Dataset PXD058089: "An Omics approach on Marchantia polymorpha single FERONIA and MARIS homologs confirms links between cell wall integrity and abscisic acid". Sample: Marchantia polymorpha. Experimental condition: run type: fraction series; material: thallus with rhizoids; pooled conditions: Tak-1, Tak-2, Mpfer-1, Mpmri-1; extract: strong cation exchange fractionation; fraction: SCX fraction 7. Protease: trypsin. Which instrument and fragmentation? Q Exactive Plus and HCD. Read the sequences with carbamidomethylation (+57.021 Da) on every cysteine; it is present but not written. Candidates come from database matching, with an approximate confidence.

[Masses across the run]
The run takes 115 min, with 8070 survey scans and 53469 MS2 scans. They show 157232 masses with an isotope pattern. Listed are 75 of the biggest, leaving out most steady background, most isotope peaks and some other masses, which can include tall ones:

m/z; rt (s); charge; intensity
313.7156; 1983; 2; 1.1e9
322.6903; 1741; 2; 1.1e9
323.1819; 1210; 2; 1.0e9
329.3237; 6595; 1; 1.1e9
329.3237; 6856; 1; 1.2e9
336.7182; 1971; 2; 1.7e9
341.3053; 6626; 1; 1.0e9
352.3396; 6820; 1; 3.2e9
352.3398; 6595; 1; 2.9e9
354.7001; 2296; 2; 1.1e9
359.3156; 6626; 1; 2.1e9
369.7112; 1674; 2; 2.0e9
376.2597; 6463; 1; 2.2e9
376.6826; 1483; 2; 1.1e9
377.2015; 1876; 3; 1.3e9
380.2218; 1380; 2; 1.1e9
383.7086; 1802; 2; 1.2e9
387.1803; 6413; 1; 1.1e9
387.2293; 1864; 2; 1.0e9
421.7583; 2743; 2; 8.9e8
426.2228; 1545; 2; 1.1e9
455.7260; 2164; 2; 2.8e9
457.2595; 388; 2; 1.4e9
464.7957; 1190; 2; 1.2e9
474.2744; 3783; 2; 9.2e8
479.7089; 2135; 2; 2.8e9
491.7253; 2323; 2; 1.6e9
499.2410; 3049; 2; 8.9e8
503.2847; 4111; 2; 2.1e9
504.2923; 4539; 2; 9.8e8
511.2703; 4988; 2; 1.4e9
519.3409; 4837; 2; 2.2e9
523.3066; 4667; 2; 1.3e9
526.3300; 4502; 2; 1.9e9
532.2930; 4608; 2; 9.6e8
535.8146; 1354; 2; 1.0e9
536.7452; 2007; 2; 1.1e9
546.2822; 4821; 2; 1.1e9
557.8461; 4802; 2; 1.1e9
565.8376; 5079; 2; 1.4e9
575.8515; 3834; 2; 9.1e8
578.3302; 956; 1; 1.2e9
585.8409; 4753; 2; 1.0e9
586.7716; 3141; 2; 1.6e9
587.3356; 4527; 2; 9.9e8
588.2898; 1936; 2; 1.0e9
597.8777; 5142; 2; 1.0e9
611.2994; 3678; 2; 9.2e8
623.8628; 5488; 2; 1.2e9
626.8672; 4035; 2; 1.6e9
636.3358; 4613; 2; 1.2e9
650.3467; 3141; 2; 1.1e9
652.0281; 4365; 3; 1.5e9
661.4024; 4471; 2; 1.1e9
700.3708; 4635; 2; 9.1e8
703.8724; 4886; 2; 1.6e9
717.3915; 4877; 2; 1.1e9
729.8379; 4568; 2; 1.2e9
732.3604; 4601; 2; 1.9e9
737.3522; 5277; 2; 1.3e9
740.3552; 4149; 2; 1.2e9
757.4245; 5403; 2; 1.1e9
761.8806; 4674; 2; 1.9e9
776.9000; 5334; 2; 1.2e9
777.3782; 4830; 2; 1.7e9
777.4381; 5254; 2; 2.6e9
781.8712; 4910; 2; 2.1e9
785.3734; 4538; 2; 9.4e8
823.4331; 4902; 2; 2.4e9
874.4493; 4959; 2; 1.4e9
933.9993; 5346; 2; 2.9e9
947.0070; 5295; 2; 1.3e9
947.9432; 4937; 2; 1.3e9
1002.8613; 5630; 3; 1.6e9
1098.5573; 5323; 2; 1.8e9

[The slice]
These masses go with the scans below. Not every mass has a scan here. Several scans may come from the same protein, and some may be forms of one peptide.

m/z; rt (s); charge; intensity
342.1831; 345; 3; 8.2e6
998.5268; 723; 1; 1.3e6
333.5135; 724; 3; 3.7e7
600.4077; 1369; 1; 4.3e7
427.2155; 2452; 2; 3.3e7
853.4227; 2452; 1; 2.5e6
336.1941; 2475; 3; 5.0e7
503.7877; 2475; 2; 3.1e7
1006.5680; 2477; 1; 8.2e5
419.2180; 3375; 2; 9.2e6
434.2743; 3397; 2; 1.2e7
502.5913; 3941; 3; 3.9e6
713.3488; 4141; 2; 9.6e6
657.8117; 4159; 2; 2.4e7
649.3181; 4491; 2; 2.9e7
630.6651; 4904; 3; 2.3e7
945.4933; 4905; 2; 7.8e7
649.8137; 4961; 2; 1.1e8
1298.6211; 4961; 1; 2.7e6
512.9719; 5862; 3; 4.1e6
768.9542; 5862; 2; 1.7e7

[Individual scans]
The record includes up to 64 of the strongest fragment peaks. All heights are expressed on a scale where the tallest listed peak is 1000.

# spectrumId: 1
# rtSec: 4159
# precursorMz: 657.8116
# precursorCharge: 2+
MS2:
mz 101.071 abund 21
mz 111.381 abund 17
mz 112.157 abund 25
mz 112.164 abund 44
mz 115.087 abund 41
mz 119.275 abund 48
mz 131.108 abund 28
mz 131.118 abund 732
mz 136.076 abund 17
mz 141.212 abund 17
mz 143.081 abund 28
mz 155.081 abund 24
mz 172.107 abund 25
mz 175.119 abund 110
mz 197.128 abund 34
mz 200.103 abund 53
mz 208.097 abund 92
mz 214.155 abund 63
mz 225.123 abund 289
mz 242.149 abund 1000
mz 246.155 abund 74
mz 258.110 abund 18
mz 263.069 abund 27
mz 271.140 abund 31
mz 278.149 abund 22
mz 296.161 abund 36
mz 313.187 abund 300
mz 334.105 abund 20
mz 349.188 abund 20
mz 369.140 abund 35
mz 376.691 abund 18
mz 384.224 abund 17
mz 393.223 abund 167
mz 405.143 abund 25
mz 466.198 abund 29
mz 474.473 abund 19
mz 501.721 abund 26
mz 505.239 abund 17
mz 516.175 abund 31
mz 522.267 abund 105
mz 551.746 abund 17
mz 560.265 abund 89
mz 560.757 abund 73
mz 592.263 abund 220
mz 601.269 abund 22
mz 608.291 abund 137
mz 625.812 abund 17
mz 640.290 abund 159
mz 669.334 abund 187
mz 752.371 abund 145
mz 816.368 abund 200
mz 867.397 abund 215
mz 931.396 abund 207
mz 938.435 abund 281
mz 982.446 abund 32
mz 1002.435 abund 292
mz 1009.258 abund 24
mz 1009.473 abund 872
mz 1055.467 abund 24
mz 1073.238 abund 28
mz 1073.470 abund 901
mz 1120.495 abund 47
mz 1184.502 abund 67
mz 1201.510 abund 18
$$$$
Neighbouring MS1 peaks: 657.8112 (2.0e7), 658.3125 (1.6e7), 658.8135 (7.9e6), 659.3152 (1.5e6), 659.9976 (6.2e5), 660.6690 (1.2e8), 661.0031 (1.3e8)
Candidate: LQAADM[Oxidation]FEFAR
Posterior probability: 0.99
Ions assigned: imm Q (101.07), int. AA-CO (115.09), int. AA (143.08), int. QA-CO (172.11), y1 (175.12), int. QA (200.10), a2 (214.16), b2-NH3 (225.12), b2 (242.15), y2 (246.16), int. AAD (258.11), int. DM[Oxidation] (263.07), int. QAA (271.14), b3-NH3 (296.16), b3 (313.19), int. ADM[Oxidation] (334.11), b4 (384.22), y3 (393.22), int. AADM[Oxidation] (405.14), y7++ (466.20), y8++ (501.72), y4-NH3 (505.24), y4 (522.27), y10-H2O++ (592.26), y10++ (601.27), precursor-CH4SO++ (625.81), y5 (669.33), y6-CH4SO (752.37), y6 (816.37), y7-CH4SO (867.40), y7 (931.40), y8-CH4SO (938.44), y8 (1002.44), y9-CH4SO (1009.47), y9-H2O (1055.47), y9 (1073.47), y10-NH3 (1184.50)

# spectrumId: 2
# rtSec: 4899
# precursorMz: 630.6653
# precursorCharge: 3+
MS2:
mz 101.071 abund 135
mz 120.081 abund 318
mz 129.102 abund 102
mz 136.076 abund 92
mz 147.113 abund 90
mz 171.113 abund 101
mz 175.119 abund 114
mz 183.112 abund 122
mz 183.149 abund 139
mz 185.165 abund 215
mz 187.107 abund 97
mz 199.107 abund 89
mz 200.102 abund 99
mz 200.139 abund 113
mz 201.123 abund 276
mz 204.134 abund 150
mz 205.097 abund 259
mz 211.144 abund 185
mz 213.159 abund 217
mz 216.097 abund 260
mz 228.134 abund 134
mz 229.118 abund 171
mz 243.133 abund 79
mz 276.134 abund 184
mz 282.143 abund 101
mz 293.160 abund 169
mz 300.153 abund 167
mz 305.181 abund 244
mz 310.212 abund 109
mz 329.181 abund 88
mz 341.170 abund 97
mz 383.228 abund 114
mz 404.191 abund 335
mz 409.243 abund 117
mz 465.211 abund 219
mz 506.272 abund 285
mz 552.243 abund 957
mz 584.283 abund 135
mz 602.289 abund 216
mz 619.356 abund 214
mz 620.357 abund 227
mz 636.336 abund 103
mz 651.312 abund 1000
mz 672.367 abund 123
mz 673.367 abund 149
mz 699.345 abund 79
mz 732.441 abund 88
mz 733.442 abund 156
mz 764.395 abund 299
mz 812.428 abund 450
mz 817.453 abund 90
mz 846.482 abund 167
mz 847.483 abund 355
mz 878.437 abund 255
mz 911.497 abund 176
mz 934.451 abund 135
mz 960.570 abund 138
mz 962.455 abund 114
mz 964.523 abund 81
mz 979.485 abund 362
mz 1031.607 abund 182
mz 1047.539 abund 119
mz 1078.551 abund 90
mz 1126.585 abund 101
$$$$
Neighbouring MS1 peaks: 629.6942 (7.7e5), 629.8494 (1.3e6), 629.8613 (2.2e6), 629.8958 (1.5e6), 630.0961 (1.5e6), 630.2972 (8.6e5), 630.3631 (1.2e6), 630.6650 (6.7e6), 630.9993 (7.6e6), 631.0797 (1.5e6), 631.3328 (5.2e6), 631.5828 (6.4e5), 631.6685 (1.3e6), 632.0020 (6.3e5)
Candidate: FGAQPTPLVTNLVSCTGK
Posterior probability: 0.99
Ions assigned: imm Q (101.07), imm F (120.08), y1-H2O (129.10), y1 (147.11), int. PT-CO (171.11), int. VT-H2O (183.11), int. PL-CO (183.15), int. LV-CO (185.17), y2-NH3 (187.11), int. PT (199.11), int. AQ (200.10), int. NL-CO (200.14), int. VT (201.12), y2 (204.13), b2 (205.10), int. PL (211.14), int. LV (213.16), int. TN (216.10), int. NL (228.13), b3 (276.13), y3 (305.18), int. PLV (310.21), int. TNL (329.18), b4 (404.19), int. PTPL (409.24), y4 (465.21), y5 (552.24), b6-H2O (584.28), b6 (602.29), y12-NH3++ (636.34), y6 (651.31), b7 (699.35), y7 (764.40), b8 (812.43), y8 (878.44), b9 (911.50), y9-NH3 (962.46), y9 (979.49), y10 (1078.55), b11 (1126.59)

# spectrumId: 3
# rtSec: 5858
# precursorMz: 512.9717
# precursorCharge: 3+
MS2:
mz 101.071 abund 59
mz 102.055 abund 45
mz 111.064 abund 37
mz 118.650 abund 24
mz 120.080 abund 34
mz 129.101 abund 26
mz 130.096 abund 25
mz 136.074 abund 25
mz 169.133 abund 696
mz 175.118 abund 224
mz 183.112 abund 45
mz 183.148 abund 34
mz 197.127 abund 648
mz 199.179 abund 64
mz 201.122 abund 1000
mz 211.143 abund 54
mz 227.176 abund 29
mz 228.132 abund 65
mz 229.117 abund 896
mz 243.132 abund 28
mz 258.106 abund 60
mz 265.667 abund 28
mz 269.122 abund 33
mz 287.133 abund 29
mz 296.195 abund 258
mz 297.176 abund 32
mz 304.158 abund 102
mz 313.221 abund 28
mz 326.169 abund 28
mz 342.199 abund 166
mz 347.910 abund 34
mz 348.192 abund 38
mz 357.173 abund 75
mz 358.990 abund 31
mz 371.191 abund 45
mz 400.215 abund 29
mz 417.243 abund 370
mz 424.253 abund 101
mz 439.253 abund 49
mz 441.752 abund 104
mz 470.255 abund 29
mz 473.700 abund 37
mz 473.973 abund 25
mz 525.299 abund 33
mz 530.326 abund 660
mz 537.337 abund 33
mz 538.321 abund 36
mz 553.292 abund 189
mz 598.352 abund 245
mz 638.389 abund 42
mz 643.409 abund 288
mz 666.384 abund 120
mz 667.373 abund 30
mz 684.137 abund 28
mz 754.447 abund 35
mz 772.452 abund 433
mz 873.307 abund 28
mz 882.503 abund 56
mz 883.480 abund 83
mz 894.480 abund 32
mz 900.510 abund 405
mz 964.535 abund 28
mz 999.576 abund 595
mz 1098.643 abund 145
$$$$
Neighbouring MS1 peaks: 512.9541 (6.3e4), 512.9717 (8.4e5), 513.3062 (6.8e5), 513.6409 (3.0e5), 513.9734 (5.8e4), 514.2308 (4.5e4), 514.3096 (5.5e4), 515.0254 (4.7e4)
Candidate: DLIPVVQEILIER
Posterior probability: 0.99
Ions assigned: imm Q (101.07), imm E (102.06), int. PV-CO (169.13), y1 (175.12), int. IP-CO (183.15), int. PV (197.13), int. LI-CO (199.18), a2 (201.12), int. IP (211.14), int. LI (227.18), int. VQ (228.13), b2 (229.12), int. EI (243.13), int. QE (258.11), y4++ (265.67), y2-NH3 (287.13), int. PVV (296.20), y2 (304.16), b3 (342.20), int. VQE (357.17), int. QEI (371.19), y3-NH3 (400.22), y3 (417.24), int. PVVQ (424.25), b4 (439.25), y7-H2O++ (441.75), int. VQEI (470.26), y4 (530.33), b5 (538.32), int. PVVQE (553.29), y10++ (598.35), y5 (643.41), y6-H2O (754.45), y6 (772.45), y7-H2O (882.50), y7-NH3 (883.48), b8 (894.48), y7 (900.51), y8 (999.58), y9 (1098.64)

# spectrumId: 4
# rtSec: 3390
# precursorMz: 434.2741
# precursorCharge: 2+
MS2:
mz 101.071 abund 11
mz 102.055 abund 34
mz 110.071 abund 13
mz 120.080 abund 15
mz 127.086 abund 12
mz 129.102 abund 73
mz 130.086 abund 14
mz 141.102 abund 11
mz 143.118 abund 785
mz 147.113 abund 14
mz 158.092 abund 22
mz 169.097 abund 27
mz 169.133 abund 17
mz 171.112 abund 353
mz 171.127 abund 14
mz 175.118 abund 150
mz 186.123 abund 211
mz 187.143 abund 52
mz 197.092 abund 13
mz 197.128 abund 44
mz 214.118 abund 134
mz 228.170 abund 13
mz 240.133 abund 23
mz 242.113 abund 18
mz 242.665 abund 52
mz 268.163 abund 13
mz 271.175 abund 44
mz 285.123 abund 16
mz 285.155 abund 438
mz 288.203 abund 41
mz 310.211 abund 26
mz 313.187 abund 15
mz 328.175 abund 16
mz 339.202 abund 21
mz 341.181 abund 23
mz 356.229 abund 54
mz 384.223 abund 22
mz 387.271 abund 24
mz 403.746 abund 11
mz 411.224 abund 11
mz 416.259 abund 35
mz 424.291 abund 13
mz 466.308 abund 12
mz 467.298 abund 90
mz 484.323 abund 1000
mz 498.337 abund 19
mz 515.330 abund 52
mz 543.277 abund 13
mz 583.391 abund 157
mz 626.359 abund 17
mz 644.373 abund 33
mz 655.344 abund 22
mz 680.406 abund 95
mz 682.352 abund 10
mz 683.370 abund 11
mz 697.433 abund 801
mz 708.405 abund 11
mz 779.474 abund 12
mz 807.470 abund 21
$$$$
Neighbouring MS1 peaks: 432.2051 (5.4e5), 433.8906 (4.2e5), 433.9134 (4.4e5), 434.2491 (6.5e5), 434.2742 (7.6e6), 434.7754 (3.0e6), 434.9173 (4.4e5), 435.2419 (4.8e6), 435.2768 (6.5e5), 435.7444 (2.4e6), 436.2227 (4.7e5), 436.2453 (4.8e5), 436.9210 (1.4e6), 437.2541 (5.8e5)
Candidate: AVNVPVLR
Posterior probability: 0.99
Ions assigned: a2 (143.12), y1-NH3 (158.09), int. VP-CO (169.13), b2 (171.11), y1 (175.12), int. VN-CO (186.12), int. VP (197.13), int. VN (214.12), y4++ (242.67), y2-NH3 (271.18), b3 (285.16), y2 (288.20), int. PVL (310.21), int. VNV (313.19), a4 (356.23), b4 (384.22), y3 (387.27), y4-NH3 (467.30), y4 (484.32), y5 (583.39), y6-NH3 (680.41), y6 (697.43), y7-NH3 (779.47)

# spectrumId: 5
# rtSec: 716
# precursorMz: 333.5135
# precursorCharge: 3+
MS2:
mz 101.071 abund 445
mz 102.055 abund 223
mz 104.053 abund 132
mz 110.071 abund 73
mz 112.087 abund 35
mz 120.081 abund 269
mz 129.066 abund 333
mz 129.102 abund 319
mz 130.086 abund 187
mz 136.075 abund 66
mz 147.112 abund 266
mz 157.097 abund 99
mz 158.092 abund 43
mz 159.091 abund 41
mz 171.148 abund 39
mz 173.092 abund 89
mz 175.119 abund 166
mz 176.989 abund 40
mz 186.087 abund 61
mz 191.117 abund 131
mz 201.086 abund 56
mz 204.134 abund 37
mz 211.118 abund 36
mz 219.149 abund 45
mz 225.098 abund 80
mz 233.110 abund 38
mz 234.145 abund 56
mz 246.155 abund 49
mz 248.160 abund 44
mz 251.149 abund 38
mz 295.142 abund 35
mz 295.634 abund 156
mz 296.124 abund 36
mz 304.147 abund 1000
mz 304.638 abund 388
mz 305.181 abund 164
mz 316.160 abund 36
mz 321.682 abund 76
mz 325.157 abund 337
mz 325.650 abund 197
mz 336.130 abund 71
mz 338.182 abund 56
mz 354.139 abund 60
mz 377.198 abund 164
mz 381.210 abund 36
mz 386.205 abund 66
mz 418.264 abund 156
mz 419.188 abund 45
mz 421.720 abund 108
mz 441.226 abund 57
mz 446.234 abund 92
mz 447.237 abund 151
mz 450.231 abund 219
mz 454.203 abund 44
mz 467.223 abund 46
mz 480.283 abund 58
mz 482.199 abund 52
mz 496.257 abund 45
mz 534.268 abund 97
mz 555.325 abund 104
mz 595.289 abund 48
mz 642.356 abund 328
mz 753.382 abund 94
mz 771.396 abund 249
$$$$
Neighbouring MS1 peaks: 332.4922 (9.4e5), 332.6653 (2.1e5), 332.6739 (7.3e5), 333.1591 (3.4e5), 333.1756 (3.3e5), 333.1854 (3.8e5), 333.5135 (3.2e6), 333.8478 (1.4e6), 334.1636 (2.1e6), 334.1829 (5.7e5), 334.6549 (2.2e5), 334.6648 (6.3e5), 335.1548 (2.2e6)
Candidate: VGAESHLGTK
Posterior probability: 0.99
Ions assigned: imm E (102.06), imm H (110.07), a2 (129.10), y1-NH3 (130.09), y1 (147.11), b2 (157.10), y2 (248.16), y3 (305.18), y6++ (321.68), int. ESH-H2O (336.13), int. SHL (338.18), int. ESH (354.14), y7-H2O++ (377.20), y7++ (386.21), y4 (418.26), y8++ (421.72), y9-H2O++ (441.23), y9++ (450.23), int. ESHL (467.22), y5 (555.33), y6 (642.36), y7-H2O (753.38), y7 (771.40)

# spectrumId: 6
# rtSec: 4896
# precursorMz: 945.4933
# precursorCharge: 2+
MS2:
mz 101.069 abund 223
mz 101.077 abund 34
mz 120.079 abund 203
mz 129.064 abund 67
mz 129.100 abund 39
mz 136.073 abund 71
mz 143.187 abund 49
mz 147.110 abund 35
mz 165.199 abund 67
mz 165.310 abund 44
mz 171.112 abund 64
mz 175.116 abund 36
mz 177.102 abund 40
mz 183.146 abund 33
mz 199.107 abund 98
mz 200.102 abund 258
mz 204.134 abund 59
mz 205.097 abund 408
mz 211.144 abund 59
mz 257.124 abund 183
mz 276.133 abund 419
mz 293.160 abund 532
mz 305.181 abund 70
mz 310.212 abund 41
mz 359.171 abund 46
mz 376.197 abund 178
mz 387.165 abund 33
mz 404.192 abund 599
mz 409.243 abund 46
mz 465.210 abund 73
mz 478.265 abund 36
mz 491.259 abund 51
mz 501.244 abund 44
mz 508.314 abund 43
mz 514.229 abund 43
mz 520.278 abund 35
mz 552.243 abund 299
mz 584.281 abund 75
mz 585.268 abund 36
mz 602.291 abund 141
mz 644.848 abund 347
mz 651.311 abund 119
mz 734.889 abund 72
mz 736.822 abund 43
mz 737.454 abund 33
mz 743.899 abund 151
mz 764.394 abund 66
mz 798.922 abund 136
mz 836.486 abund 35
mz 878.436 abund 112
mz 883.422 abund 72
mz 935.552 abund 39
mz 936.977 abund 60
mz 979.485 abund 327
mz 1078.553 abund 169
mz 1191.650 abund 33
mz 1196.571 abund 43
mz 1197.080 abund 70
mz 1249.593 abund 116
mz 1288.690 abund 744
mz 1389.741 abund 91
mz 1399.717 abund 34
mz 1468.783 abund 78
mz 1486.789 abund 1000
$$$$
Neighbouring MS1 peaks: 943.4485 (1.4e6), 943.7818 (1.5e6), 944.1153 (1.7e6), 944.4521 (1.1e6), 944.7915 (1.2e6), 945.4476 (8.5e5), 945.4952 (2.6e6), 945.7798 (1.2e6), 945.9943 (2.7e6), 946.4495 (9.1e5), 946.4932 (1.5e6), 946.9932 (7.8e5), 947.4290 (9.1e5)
Same neutral mass as scan 2, in a different charge state and at about the same time. The peaks in common include that scan's y3, y4, y5, y6, y7, y8, y9 and y10.
Candidate: FGAQPTPLVTNLVSCTGK
Posterior probability: 0.99
Ions assigned: imm Q (101.07), imm F (120.08), int. PT-CO (171.11), a2 (177.10), int. PT (199.11), int. AQ (200.10), y2 (204.13), b2 (205.10), int. PL (211.14), int. GAQ (257.12), b3 (276.13), y3 (305.18), int. PLV (310.21), a4 (376.20), b4-NH3 (387.17), b4 (404.19), int. PTPL (409.24), y4 (465.21), b5 (501.24), int. PTPLV (508.31), y5 (552.24), b6-H2O (584.28), b6-NH3 (585.27), b6 (602.29), y12++ (644.85), y6 (651.31), y14-H2O++ (734.89), y14++ (743.90), y7 (764.39), y15-H2O++ (798.92), y8 (878.44), precursor-NH3++ (936.98), y9 (979.49), y10 (1078.55), y12 (1288.69), y13 (1389.74), y14-H2O (1468.78), y14 (1486.79)

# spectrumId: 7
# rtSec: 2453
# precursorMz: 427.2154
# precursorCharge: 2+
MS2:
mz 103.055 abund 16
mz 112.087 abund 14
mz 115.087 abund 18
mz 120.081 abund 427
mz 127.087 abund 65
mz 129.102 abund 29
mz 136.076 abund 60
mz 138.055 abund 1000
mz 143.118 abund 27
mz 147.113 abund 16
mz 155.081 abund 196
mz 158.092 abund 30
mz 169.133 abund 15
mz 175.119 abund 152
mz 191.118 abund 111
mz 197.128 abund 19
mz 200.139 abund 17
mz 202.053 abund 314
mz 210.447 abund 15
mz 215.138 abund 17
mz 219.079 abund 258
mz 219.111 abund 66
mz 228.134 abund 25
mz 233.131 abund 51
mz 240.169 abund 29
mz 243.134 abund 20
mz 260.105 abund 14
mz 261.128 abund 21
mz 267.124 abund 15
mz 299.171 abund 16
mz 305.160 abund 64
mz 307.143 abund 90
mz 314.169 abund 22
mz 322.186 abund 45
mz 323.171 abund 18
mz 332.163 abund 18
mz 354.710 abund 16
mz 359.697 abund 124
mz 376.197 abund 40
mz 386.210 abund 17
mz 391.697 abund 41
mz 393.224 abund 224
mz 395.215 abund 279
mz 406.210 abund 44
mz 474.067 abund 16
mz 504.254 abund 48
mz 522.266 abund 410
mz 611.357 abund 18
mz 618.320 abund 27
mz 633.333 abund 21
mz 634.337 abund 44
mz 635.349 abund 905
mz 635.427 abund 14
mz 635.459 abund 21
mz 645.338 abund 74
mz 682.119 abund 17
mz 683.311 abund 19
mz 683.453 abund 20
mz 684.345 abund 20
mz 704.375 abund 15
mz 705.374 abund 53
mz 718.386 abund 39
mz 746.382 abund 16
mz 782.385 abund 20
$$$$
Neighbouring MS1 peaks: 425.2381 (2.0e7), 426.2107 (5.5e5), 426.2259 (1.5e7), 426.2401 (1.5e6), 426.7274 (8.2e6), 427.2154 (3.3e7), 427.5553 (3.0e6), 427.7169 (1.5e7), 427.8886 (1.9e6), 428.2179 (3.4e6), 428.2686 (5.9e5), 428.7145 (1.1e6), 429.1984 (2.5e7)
Candidate: AM[Oxidation]LEAFR
Posterior probability: 0.99
Ions assigned: imm R-NH3 (112.09), imm F (120.08), b2-CH4SO (155.08), y1-NH3 (158.09), y1 (175.12), int. AF-CO (191.12), int. LE-CO (215.14), b2 (219.08), int. AF (219.11), int. M[Oxidation]L-CO (233.13), int. LE (243.13), int. M[Oxidation]L (261.13), y2-NH3 (305.16), int. LEA (314.17), y2 (322.19), b3 (332.16), y6-CH4SO++ (359.70), y3-NH3 (376.20), y6++ (391.70), y3 (393.22), precursor-CH4SO++ (395.22), y4-H2O (504.25), y4 (522.27), y5-NH3 (618.32), y5 (635.35), y6-CH4SO (718.39), y6 (782.39)

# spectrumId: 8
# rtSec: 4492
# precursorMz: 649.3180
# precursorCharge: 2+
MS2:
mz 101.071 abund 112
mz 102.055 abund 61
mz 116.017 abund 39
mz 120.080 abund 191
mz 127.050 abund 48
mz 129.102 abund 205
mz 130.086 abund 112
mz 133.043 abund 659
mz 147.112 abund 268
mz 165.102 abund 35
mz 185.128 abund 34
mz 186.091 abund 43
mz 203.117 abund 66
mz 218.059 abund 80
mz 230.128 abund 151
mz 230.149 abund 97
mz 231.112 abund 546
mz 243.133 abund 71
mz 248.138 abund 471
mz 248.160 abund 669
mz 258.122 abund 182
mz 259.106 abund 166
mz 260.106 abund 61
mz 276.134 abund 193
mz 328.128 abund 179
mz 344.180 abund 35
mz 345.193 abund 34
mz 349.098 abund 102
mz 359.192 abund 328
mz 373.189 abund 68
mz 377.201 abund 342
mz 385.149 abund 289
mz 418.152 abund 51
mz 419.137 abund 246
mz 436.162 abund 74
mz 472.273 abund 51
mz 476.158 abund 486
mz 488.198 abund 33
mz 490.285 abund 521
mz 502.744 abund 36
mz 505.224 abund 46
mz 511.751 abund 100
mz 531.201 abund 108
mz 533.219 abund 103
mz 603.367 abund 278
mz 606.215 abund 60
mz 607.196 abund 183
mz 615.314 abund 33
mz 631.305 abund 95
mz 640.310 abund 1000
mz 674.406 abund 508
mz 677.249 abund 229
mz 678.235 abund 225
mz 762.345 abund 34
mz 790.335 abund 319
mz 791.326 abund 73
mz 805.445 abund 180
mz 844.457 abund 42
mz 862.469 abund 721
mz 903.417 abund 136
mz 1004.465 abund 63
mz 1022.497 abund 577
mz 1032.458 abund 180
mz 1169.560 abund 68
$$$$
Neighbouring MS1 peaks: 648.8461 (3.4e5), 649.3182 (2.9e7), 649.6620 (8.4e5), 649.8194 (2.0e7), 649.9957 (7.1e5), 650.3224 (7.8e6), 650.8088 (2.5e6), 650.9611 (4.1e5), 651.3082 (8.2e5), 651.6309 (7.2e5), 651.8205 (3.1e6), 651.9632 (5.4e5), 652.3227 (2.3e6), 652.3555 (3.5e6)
Candidate: QFCGMAIIETK
Posterior probability: 0.99
Ions assigned: a1 (101.07), imm E (102.06), imm F (120.08), y1-H2O (129.10), y1-NH3 (130.09), imm C(cam) (133.04), y1 (147.11), int. AI (185.13), int. CG (218.06), y2-H2O (230.15), int. IE (243.13), a2 (248.14), y2 (248.16), b2-H2O (258.12), b2-NH3 (259.11), int. GMA (260.11), b2 (276.13), int. IET (344.18), int. CGM (349.10), y3-H2O (359.19), int. GMAI (373.19), y3 (377.20), b3-H2O (418.15), b3-NH3 (419.14), b3 (436.16), y4-H2O (472.27), b4-NH3 (476.16), y4 (490.29), y9-H2O++ (502.74), y9++ (511.75), y5 (603.37), b5-H2O (606.22), b5-NH3 (607.20), precursor-H2O++ (640.31), y6 (674.41), b6-H2O (677.25), b6-NH3 (678.24), b7-H2O (790.34), b7-NH3 (791.33), y7 (805.45), y8-H2O (844.46), y8 (862.47), b8-H2O (903.42), y9 (1022.50), b9-H2O (1032.46), y10 (1169.56)

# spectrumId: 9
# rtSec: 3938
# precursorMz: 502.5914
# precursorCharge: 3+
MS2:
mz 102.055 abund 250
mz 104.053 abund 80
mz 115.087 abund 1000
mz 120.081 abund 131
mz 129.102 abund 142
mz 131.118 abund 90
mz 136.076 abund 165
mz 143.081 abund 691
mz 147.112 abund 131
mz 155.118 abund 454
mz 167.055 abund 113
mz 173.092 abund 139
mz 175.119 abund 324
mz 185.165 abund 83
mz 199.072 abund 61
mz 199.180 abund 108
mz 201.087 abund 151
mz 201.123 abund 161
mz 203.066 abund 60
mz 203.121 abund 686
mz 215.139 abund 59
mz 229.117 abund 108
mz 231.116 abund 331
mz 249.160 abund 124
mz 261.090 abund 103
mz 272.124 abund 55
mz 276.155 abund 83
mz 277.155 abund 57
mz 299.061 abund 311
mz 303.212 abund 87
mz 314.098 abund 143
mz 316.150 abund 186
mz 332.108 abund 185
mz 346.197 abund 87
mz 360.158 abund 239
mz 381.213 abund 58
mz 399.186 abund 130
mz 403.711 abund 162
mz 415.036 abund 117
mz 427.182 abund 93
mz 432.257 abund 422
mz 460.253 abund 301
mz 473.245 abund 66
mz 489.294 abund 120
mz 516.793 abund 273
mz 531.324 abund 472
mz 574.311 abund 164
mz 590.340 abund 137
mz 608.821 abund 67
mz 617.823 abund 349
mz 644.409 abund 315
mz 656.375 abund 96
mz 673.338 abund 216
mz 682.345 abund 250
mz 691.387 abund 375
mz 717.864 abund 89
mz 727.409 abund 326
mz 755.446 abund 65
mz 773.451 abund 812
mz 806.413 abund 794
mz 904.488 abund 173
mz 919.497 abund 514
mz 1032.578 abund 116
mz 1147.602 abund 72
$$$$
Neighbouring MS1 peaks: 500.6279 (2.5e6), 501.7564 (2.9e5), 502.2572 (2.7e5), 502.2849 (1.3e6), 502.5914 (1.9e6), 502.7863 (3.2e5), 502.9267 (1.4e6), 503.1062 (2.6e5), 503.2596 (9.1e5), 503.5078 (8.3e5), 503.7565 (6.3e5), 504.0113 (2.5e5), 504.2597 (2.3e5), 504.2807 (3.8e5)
Candidate: AAESDLLDTTWKR
Posterior probability: 0.99
Ions assigned: imm E (102.06), a2 (115.09), b2 (143.08), int. AE-CO (173.09), y1 (175.12), int. AE (201.09), int. DL-CO (201.12), int. SD (203.07), int. DL (229.12), b3 (272.12), y2 (303.21), int. ESD-H2O (314.10), int. SDL (316.15), int. ESD (332.11), y5++ (346.20), y6++ (403.71), y7++ (460.25), y3 (489.29), y8++ (516.79), y9++ (574.31), y4 (590.34), y10-H2O++ (608.82), y10++ (617.82), y11-H2O++ (673.34), y11++ (682.35), y5 (691.39), y12++ (717.86), y6 (806.41), y7 (919.50), y8 (1032.58), y9 (1147.60)
Looks chimeric with: VMEIVGISR (2+, m/z 502.28): b2 (231.12), b3 (360.16), y4 (432.26), b4 (473.25), y5 (531.32), y6 (644.41), y7 (773.45), y8 (904.49)

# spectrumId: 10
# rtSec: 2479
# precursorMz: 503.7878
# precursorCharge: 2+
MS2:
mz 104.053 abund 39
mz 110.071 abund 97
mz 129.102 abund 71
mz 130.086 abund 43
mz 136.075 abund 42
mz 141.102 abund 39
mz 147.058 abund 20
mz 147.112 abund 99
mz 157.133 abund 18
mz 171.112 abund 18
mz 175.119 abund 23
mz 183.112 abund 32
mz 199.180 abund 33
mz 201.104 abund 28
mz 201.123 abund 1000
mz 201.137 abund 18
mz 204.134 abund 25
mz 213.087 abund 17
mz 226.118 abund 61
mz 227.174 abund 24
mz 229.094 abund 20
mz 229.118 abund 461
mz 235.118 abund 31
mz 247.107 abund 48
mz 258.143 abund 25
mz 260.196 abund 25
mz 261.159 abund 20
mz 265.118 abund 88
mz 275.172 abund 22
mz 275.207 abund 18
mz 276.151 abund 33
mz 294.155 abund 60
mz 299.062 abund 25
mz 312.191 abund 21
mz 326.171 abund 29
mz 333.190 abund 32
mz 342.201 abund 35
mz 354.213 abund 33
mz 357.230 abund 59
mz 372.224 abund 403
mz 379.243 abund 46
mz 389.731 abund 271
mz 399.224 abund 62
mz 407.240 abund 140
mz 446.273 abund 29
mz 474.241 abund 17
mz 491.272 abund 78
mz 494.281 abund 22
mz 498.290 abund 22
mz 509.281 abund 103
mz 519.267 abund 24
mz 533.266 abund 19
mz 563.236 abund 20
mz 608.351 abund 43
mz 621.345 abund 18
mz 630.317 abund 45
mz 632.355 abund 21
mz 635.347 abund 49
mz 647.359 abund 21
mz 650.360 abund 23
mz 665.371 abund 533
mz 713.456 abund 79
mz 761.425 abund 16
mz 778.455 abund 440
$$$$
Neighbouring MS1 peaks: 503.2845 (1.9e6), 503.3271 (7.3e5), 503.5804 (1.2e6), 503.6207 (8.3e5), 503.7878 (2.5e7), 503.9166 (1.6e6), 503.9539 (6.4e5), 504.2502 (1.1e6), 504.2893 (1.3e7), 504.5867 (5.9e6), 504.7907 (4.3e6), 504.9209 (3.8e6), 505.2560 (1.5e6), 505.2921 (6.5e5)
Candidate: DLLGVHPQK
Posterior probability: 0.99
Ions assigned: imm H (110.07), y1-H2O (129.10), y1-NH3 (130.09), y1 (147.11), int. LG (171.11), int. LL-CO (199.18), a2 (201.12), int. PQ (226.12), int. LL (227.17), b2 (229.12), int. HP (235.12), y2-NH3 (258.14), y2 (275.17), int. GVH (294.16), y6++ (333.19), b3 (342.20), y3-H2O (354.21), y3 (372.22), y7++ (389.73), b4 (399.22), int. LGVH (407.24), y8++ (446.27), y4-H2O (491.27), b5 (498.29), y4 (509.28), y5 (608.35), b6 (635.35), y6 (665.37), y7-NH3 (761.43), y7 (778.46)

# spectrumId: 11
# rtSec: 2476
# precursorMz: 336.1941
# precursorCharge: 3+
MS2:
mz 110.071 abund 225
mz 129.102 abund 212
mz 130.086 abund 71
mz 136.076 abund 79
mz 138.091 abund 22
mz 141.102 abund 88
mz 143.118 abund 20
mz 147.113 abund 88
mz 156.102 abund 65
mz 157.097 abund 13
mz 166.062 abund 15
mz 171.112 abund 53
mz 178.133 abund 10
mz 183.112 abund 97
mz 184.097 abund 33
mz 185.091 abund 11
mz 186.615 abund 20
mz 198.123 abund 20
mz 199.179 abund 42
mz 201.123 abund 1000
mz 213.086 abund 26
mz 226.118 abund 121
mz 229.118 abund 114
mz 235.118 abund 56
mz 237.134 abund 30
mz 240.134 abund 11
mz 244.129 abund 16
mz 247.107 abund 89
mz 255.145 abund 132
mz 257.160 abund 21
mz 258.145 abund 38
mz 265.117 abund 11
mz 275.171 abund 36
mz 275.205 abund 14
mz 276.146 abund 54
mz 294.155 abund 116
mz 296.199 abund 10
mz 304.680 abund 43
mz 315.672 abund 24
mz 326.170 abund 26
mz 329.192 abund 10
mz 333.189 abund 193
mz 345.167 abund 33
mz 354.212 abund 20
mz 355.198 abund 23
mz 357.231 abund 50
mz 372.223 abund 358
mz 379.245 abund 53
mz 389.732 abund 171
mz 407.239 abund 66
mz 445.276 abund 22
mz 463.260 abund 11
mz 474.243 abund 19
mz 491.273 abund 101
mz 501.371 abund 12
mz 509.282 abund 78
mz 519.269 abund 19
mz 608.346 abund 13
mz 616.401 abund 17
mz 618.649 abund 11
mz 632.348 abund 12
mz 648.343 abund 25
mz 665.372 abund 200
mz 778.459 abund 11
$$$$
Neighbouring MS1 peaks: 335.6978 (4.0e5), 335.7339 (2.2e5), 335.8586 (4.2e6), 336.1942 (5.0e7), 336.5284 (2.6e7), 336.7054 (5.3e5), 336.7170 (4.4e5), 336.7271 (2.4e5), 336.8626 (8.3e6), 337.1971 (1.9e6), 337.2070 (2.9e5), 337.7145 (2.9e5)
Same neutral mass as scan 10, in a different charge state and at about the same time. Shared peaks include that scan's y2, y3, y4, y5, y6, y6++, y7 and y7++.
Candidate: DLLGVHPQK
Posterior probability: 0.99
Ions assigned: imm H (110.07), y1-H2O (129.10), y1-NH3 (130.09), y2++ (138.09), int. LG-CO (143.12), y1 (147.11), int. GV (157.10), int. LG (171.11), y3++ (186.62), int. PQ-CO (198.12), a2 (201.12), int. PQ (226.12), b2 (229.12), int. HP (235.12), int. VH (237.13), y4++ (255.15), y2-H2O (257.16), y2-NH3 (258.15), y2 (275.17), int. GVH (294.16), y5++ (304.68), y6++ (333.19), y3-H2O (354.21), y3-NH3 (355.20), y3 (372.22), y7++ (389.73), int. LGVH (407.24), y4-H2O (491.27), y4 (509.28), y5 (608.35), y6-NH3 (648.34), y6 (665.37), y7 (778.46)

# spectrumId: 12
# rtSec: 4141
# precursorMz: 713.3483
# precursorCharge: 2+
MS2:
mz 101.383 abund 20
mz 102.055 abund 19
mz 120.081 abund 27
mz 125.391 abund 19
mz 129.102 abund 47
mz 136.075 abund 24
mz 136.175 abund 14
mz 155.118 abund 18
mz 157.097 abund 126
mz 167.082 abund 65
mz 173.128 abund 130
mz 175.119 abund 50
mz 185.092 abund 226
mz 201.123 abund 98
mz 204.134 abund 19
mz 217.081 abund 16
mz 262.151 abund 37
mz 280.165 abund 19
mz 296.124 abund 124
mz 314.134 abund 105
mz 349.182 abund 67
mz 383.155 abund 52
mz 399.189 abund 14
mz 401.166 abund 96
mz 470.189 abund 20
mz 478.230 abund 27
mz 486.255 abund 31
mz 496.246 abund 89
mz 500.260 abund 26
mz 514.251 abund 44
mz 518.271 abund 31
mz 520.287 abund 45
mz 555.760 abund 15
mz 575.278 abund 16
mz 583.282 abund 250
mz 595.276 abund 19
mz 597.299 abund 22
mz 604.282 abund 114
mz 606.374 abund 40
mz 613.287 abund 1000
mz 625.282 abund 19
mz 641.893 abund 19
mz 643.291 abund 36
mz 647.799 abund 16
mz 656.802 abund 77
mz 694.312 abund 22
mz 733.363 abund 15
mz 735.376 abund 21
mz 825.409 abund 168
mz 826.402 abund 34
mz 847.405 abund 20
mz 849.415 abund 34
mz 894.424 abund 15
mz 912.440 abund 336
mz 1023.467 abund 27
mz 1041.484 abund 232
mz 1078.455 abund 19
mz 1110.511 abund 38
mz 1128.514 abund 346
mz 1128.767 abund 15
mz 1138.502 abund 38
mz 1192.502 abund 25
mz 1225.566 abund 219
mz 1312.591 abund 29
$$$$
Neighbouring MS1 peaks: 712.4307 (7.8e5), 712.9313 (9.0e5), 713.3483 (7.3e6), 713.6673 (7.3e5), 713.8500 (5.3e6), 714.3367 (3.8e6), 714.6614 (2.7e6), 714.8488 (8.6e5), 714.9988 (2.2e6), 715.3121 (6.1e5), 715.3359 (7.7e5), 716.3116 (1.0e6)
Candidate: LSPSESLESFSSR
Posterior probability: 0.99
Ions assigned: imm E (102.06), imm F (120.08), int. SP-CO (157.10), int. SP-H2O (167.08), a2 (173.13), y1 (175.12), int. SP (185.09), b2 (201.12), int. SE (217.08), y2 (262.15), b3-H2O (280.17), int. PSE-H2O (296.12), int. PSE (314.13), y3 (349.18), int. SPSE (401.17), a5 (486.26), y4 (496.25), b5 (514.25), y10-H2O++ (555.76), y5 (583.28), y11-H2O++ (604.28), y11++ (613.29), int. PSESLE (643.29), y12-H2O++ (647.80), y12++ (656.80), y6-H2O (694.31), y7 (825.41), y8-H2O (894.42), y8 (912.44), y9-H2O (1023.47), y9 (1041.48), y10-H2O (1110.51), y10 (1128.51), y11 (1225.57), y12 (1312.59)

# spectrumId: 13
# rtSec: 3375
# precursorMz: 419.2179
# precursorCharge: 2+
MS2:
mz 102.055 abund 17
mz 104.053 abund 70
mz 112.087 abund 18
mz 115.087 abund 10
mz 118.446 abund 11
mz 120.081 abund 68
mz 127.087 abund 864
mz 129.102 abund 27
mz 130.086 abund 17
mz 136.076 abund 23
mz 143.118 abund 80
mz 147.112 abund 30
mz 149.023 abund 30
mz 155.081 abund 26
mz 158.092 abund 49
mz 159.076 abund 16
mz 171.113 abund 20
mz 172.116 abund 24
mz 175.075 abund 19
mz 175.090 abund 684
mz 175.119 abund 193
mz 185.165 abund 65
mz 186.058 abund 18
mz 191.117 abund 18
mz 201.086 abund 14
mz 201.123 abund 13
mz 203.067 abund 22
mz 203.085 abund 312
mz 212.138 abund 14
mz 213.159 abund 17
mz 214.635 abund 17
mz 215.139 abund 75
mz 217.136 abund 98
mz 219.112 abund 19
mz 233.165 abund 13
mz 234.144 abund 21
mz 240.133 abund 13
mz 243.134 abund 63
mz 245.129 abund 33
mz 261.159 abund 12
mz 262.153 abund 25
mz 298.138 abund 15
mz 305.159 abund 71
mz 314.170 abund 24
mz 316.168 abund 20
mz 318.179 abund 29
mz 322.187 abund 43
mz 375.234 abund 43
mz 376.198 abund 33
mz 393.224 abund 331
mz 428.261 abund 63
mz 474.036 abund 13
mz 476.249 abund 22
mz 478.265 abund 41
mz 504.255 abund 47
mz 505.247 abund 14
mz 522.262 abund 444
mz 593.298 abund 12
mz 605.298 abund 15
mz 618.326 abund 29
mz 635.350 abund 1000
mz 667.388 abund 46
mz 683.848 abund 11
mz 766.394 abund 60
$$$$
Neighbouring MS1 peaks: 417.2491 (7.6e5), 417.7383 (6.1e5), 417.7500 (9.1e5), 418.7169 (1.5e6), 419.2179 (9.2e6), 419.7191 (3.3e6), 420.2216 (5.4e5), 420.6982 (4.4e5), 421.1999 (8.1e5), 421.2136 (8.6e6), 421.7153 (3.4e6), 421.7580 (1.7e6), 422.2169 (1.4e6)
Against scan 7, the neutral mass is about 16.00 Da lighter. Recurring here: scan 7's y1, y2, y3, y4 and y5. Shifted by that mass: scan 7's b2 to 203.09, b3 to 316.17, y6 to 766.39.
Candidate: AMLEAFR
Posterior probability: 0.99
Ions assigned: imm E (102.06), imm M (104.05), imm R-NH3 (112.09), imm F (120.08), y1-NH3 (158.09), a2 (175.09), y1 (175.12), int. AF-CO (191.12), int. EA (201.09), b2 (203.09), int. LE-CO (215.14), int. ML-CO (217.14), int. AF (219.11), int. LE (243.13), int. ML (245.13), y2-NH3 (305.16), int. LEA (314.17), b3 (316.17), y5++ (318.18), y2 (322.19), y3-NH3 (376.20), y3 (393.22), y4-H2O (504.26), y4 (522.26), y5-NH3 (618.33), y5 (635.35), y6 (766.39)

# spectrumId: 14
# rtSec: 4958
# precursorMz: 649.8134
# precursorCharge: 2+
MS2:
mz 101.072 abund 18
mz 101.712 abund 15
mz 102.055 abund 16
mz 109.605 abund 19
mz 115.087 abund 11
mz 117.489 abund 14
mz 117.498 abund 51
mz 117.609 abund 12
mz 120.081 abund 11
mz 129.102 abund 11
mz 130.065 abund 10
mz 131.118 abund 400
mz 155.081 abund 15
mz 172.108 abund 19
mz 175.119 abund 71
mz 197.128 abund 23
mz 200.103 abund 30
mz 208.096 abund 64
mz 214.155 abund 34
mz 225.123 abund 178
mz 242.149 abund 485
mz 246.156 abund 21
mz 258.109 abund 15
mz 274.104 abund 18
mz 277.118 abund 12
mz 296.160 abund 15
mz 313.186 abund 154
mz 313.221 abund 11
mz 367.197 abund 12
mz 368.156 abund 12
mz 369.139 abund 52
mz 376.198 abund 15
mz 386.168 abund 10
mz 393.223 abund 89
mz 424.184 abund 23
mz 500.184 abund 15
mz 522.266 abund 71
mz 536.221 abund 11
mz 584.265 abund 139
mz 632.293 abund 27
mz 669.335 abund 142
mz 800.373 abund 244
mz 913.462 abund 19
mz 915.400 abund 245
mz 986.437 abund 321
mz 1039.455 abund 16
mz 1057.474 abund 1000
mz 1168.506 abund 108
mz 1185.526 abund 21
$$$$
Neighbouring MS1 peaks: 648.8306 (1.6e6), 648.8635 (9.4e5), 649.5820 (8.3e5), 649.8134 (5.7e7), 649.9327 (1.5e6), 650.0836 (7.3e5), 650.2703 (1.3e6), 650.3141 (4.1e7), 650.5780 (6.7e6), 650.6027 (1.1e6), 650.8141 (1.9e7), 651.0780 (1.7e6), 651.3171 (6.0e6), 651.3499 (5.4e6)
Compared with scan 1, this peptide measures about 16.00 Da lighter. Recurring here: that scan's b2, b3, y1, y2, y3, y4 and y5. Moved by the same mass: that scan's y6 to 800.37, y7 to 915.40, y8 to 986.44, y9 to 1057.47.
Candidate: LQAADMFEFAR
Posterior probability: 0.99
Ions assigned: imm Q (101.07), imm E (102.06), imm F (120.08), int. QA-CO (172.11), y1 (175.12), int. QA (200.10), a2 (214.16), b2-NH3 (225.12), b2 (242.15), y2 (246.16), int. AAD (258.11), int. FE (277.12), b3-NH3 (296.16), b3 (313.19), b4-NH3 (367.20), y3-NH3 (376.20), int. QAAD (386.17), y3 (393.22), int. FEF (424.18), y4 (522.27), y10-H2O++ (584.27), y5 (669.34), y6 (800.37), y7 (915.40), y8 (986.44), y9-H2O (1039.46), y9 (1057.47), y10-NH3 (1168.51), y10 (1185.53)

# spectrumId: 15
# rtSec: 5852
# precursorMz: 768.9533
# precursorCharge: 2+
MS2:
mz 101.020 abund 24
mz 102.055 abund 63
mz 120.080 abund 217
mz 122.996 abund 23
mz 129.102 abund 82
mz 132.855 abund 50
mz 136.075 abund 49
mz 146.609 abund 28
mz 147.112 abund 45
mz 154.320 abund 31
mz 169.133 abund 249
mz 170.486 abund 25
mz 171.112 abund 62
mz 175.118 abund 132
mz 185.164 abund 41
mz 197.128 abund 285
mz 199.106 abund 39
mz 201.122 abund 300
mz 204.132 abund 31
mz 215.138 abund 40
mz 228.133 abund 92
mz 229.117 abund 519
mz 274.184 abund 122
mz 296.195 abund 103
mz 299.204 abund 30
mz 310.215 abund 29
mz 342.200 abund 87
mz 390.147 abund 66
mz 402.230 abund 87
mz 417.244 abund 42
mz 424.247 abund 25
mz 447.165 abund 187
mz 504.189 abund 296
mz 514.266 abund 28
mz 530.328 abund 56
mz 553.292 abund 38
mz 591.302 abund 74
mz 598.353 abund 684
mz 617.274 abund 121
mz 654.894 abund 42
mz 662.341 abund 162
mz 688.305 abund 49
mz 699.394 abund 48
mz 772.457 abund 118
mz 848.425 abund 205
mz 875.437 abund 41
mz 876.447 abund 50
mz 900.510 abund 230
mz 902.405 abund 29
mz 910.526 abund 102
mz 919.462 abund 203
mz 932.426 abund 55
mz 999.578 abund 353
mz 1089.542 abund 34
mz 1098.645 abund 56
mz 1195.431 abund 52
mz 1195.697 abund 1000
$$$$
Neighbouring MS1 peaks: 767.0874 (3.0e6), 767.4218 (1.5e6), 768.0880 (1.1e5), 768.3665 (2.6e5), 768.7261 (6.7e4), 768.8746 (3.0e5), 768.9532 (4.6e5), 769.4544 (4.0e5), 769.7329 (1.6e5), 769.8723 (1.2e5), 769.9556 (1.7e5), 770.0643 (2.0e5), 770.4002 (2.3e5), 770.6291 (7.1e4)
Same neutral mass as scan 3, in a different charge state and at about the same time. Shared peaks include that scan's y1, y3, y4, y6, y7, y8, y9 and y10++.
Candidate: DLIPVVQEILIER
Posterior probability: 0.99
Ions assigned: imm E (102.06), int. PV-CO (169.13), y1 (175.12), int. PV (197.13), a2 (201.12), int. VQ (228.13), b2 (229.12), int. PVV (296.20), b3 (342.20), y3 (417.24), y4 (530.33), int. PVVQE (553.29), y10++ (598.35), y11++ (654.89), y6 (772.46), y7 (900.51), y8 (999.58), y9 (1098.65), y10 (1195.70)

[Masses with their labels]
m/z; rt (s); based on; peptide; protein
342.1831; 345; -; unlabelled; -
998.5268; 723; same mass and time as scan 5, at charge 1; VGAESHLGTK; Ferredoxin--nitrite reductase, chloroplastic (A0AAF6B4F9)
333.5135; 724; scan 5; VGAESHLGTK; Ferredoxin--nitrite reductase, chloroplastic (A0AAF6B4F9)
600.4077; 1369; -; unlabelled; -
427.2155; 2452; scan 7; AM[Oxidation]LEAFR; Ferredoxin--nitrite reductase, chloroplastic (A0AAF6B4F9)
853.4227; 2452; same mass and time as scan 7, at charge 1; AM[Oxidation]LEAFR; Ferredoxin--nitrite reductase, chloroplastic (A0AAF6B4F9)
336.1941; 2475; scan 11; DLLGVHPQK; Ferredoxin--nitrite reductase, chloroplastic (A0AAF6B4F9)
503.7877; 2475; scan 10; DLLGVHPQK; Ferredoxin--nitrite reductase, chloroplastic (A0AAF6B4F9)
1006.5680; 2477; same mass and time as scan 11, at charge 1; DLLGVHPQK; Ferredoxin--nitrite reductase, chloroplastic (A0AAF6B4F9)
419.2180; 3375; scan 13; AMLEAFR; Ferredoxin--nitrite reductase, chloroplastic (A0AAF6B4F9)
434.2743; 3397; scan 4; AVNVPVLR; indole-3-glycerol-phosphate synthase (A0A176VV28)
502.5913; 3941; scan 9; AAESDLLDTTWKR; Ferredoxin--nitrite reductase, chloroplastic (A0AAF6B4F9)
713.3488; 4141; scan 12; LSPSESLESFSSR; indole-3-glycerol-phosphate synthase (A0A176VV28)
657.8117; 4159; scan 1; LQAADM[Oxidation]FEFAR; Ferredoxin--nitrite reductase, chloroplastic (A0AAF6B4F9)
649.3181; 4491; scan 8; QFCGMAIIETK; Ferredoxin--nitrite reductase, chloroplastic (A0AAF6B4F9)
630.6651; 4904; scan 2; FGAQPTPLVTNLVSCTGK; Ferredoxin--nitrite reductase, chloroplastic (A0AAF6B4F9)
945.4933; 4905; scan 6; FGAQPTPLVTNLVSCTGK; Ferredoxin--nitrite reductase, chloroplastic (A0AAF6B4F9)
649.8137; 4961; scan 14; LQAADMFEFAR; Ferredoxin--nitrite reductase, chloroplastic (A0AAF6B4F9)
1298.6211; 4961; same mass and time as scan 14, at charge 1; LQAADMFEFAR; Ferredoxin--nitrite reductase, chloroplastic (A0AAF6B4F9)
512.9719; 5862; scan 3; DLIPVVQEILIER; Ferredoxin--nitrite reductase, chloroplastic (A0AAF6B4F9)
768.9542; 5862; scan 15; DLIPVVQEILIER; Ferredoxin--nitrite reductase, chloroplastic (A0AAF6B4F9)

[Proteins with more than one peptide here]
- Scans 1, 2, 3, 5, 6, 7, 8, 9, 10, 11, 13, 14 and 15: 8 peptides of Ferredoxin--nitrite reductase, chloroplastic (Mp_3g24720, A0AAF6B4F9). These scans cover residues 353-359, 400-412, 414-422, 438-448, 488-516, 581-590 and 599-611 of its 618 residues.
- Scans 4 and 12: 2 peptides of indole-3-glycerol-phosphate synthase (AXG93_4625s1110, A0A176VV28). These scans cover residues 115-127 and 161-168 of its 324 residues.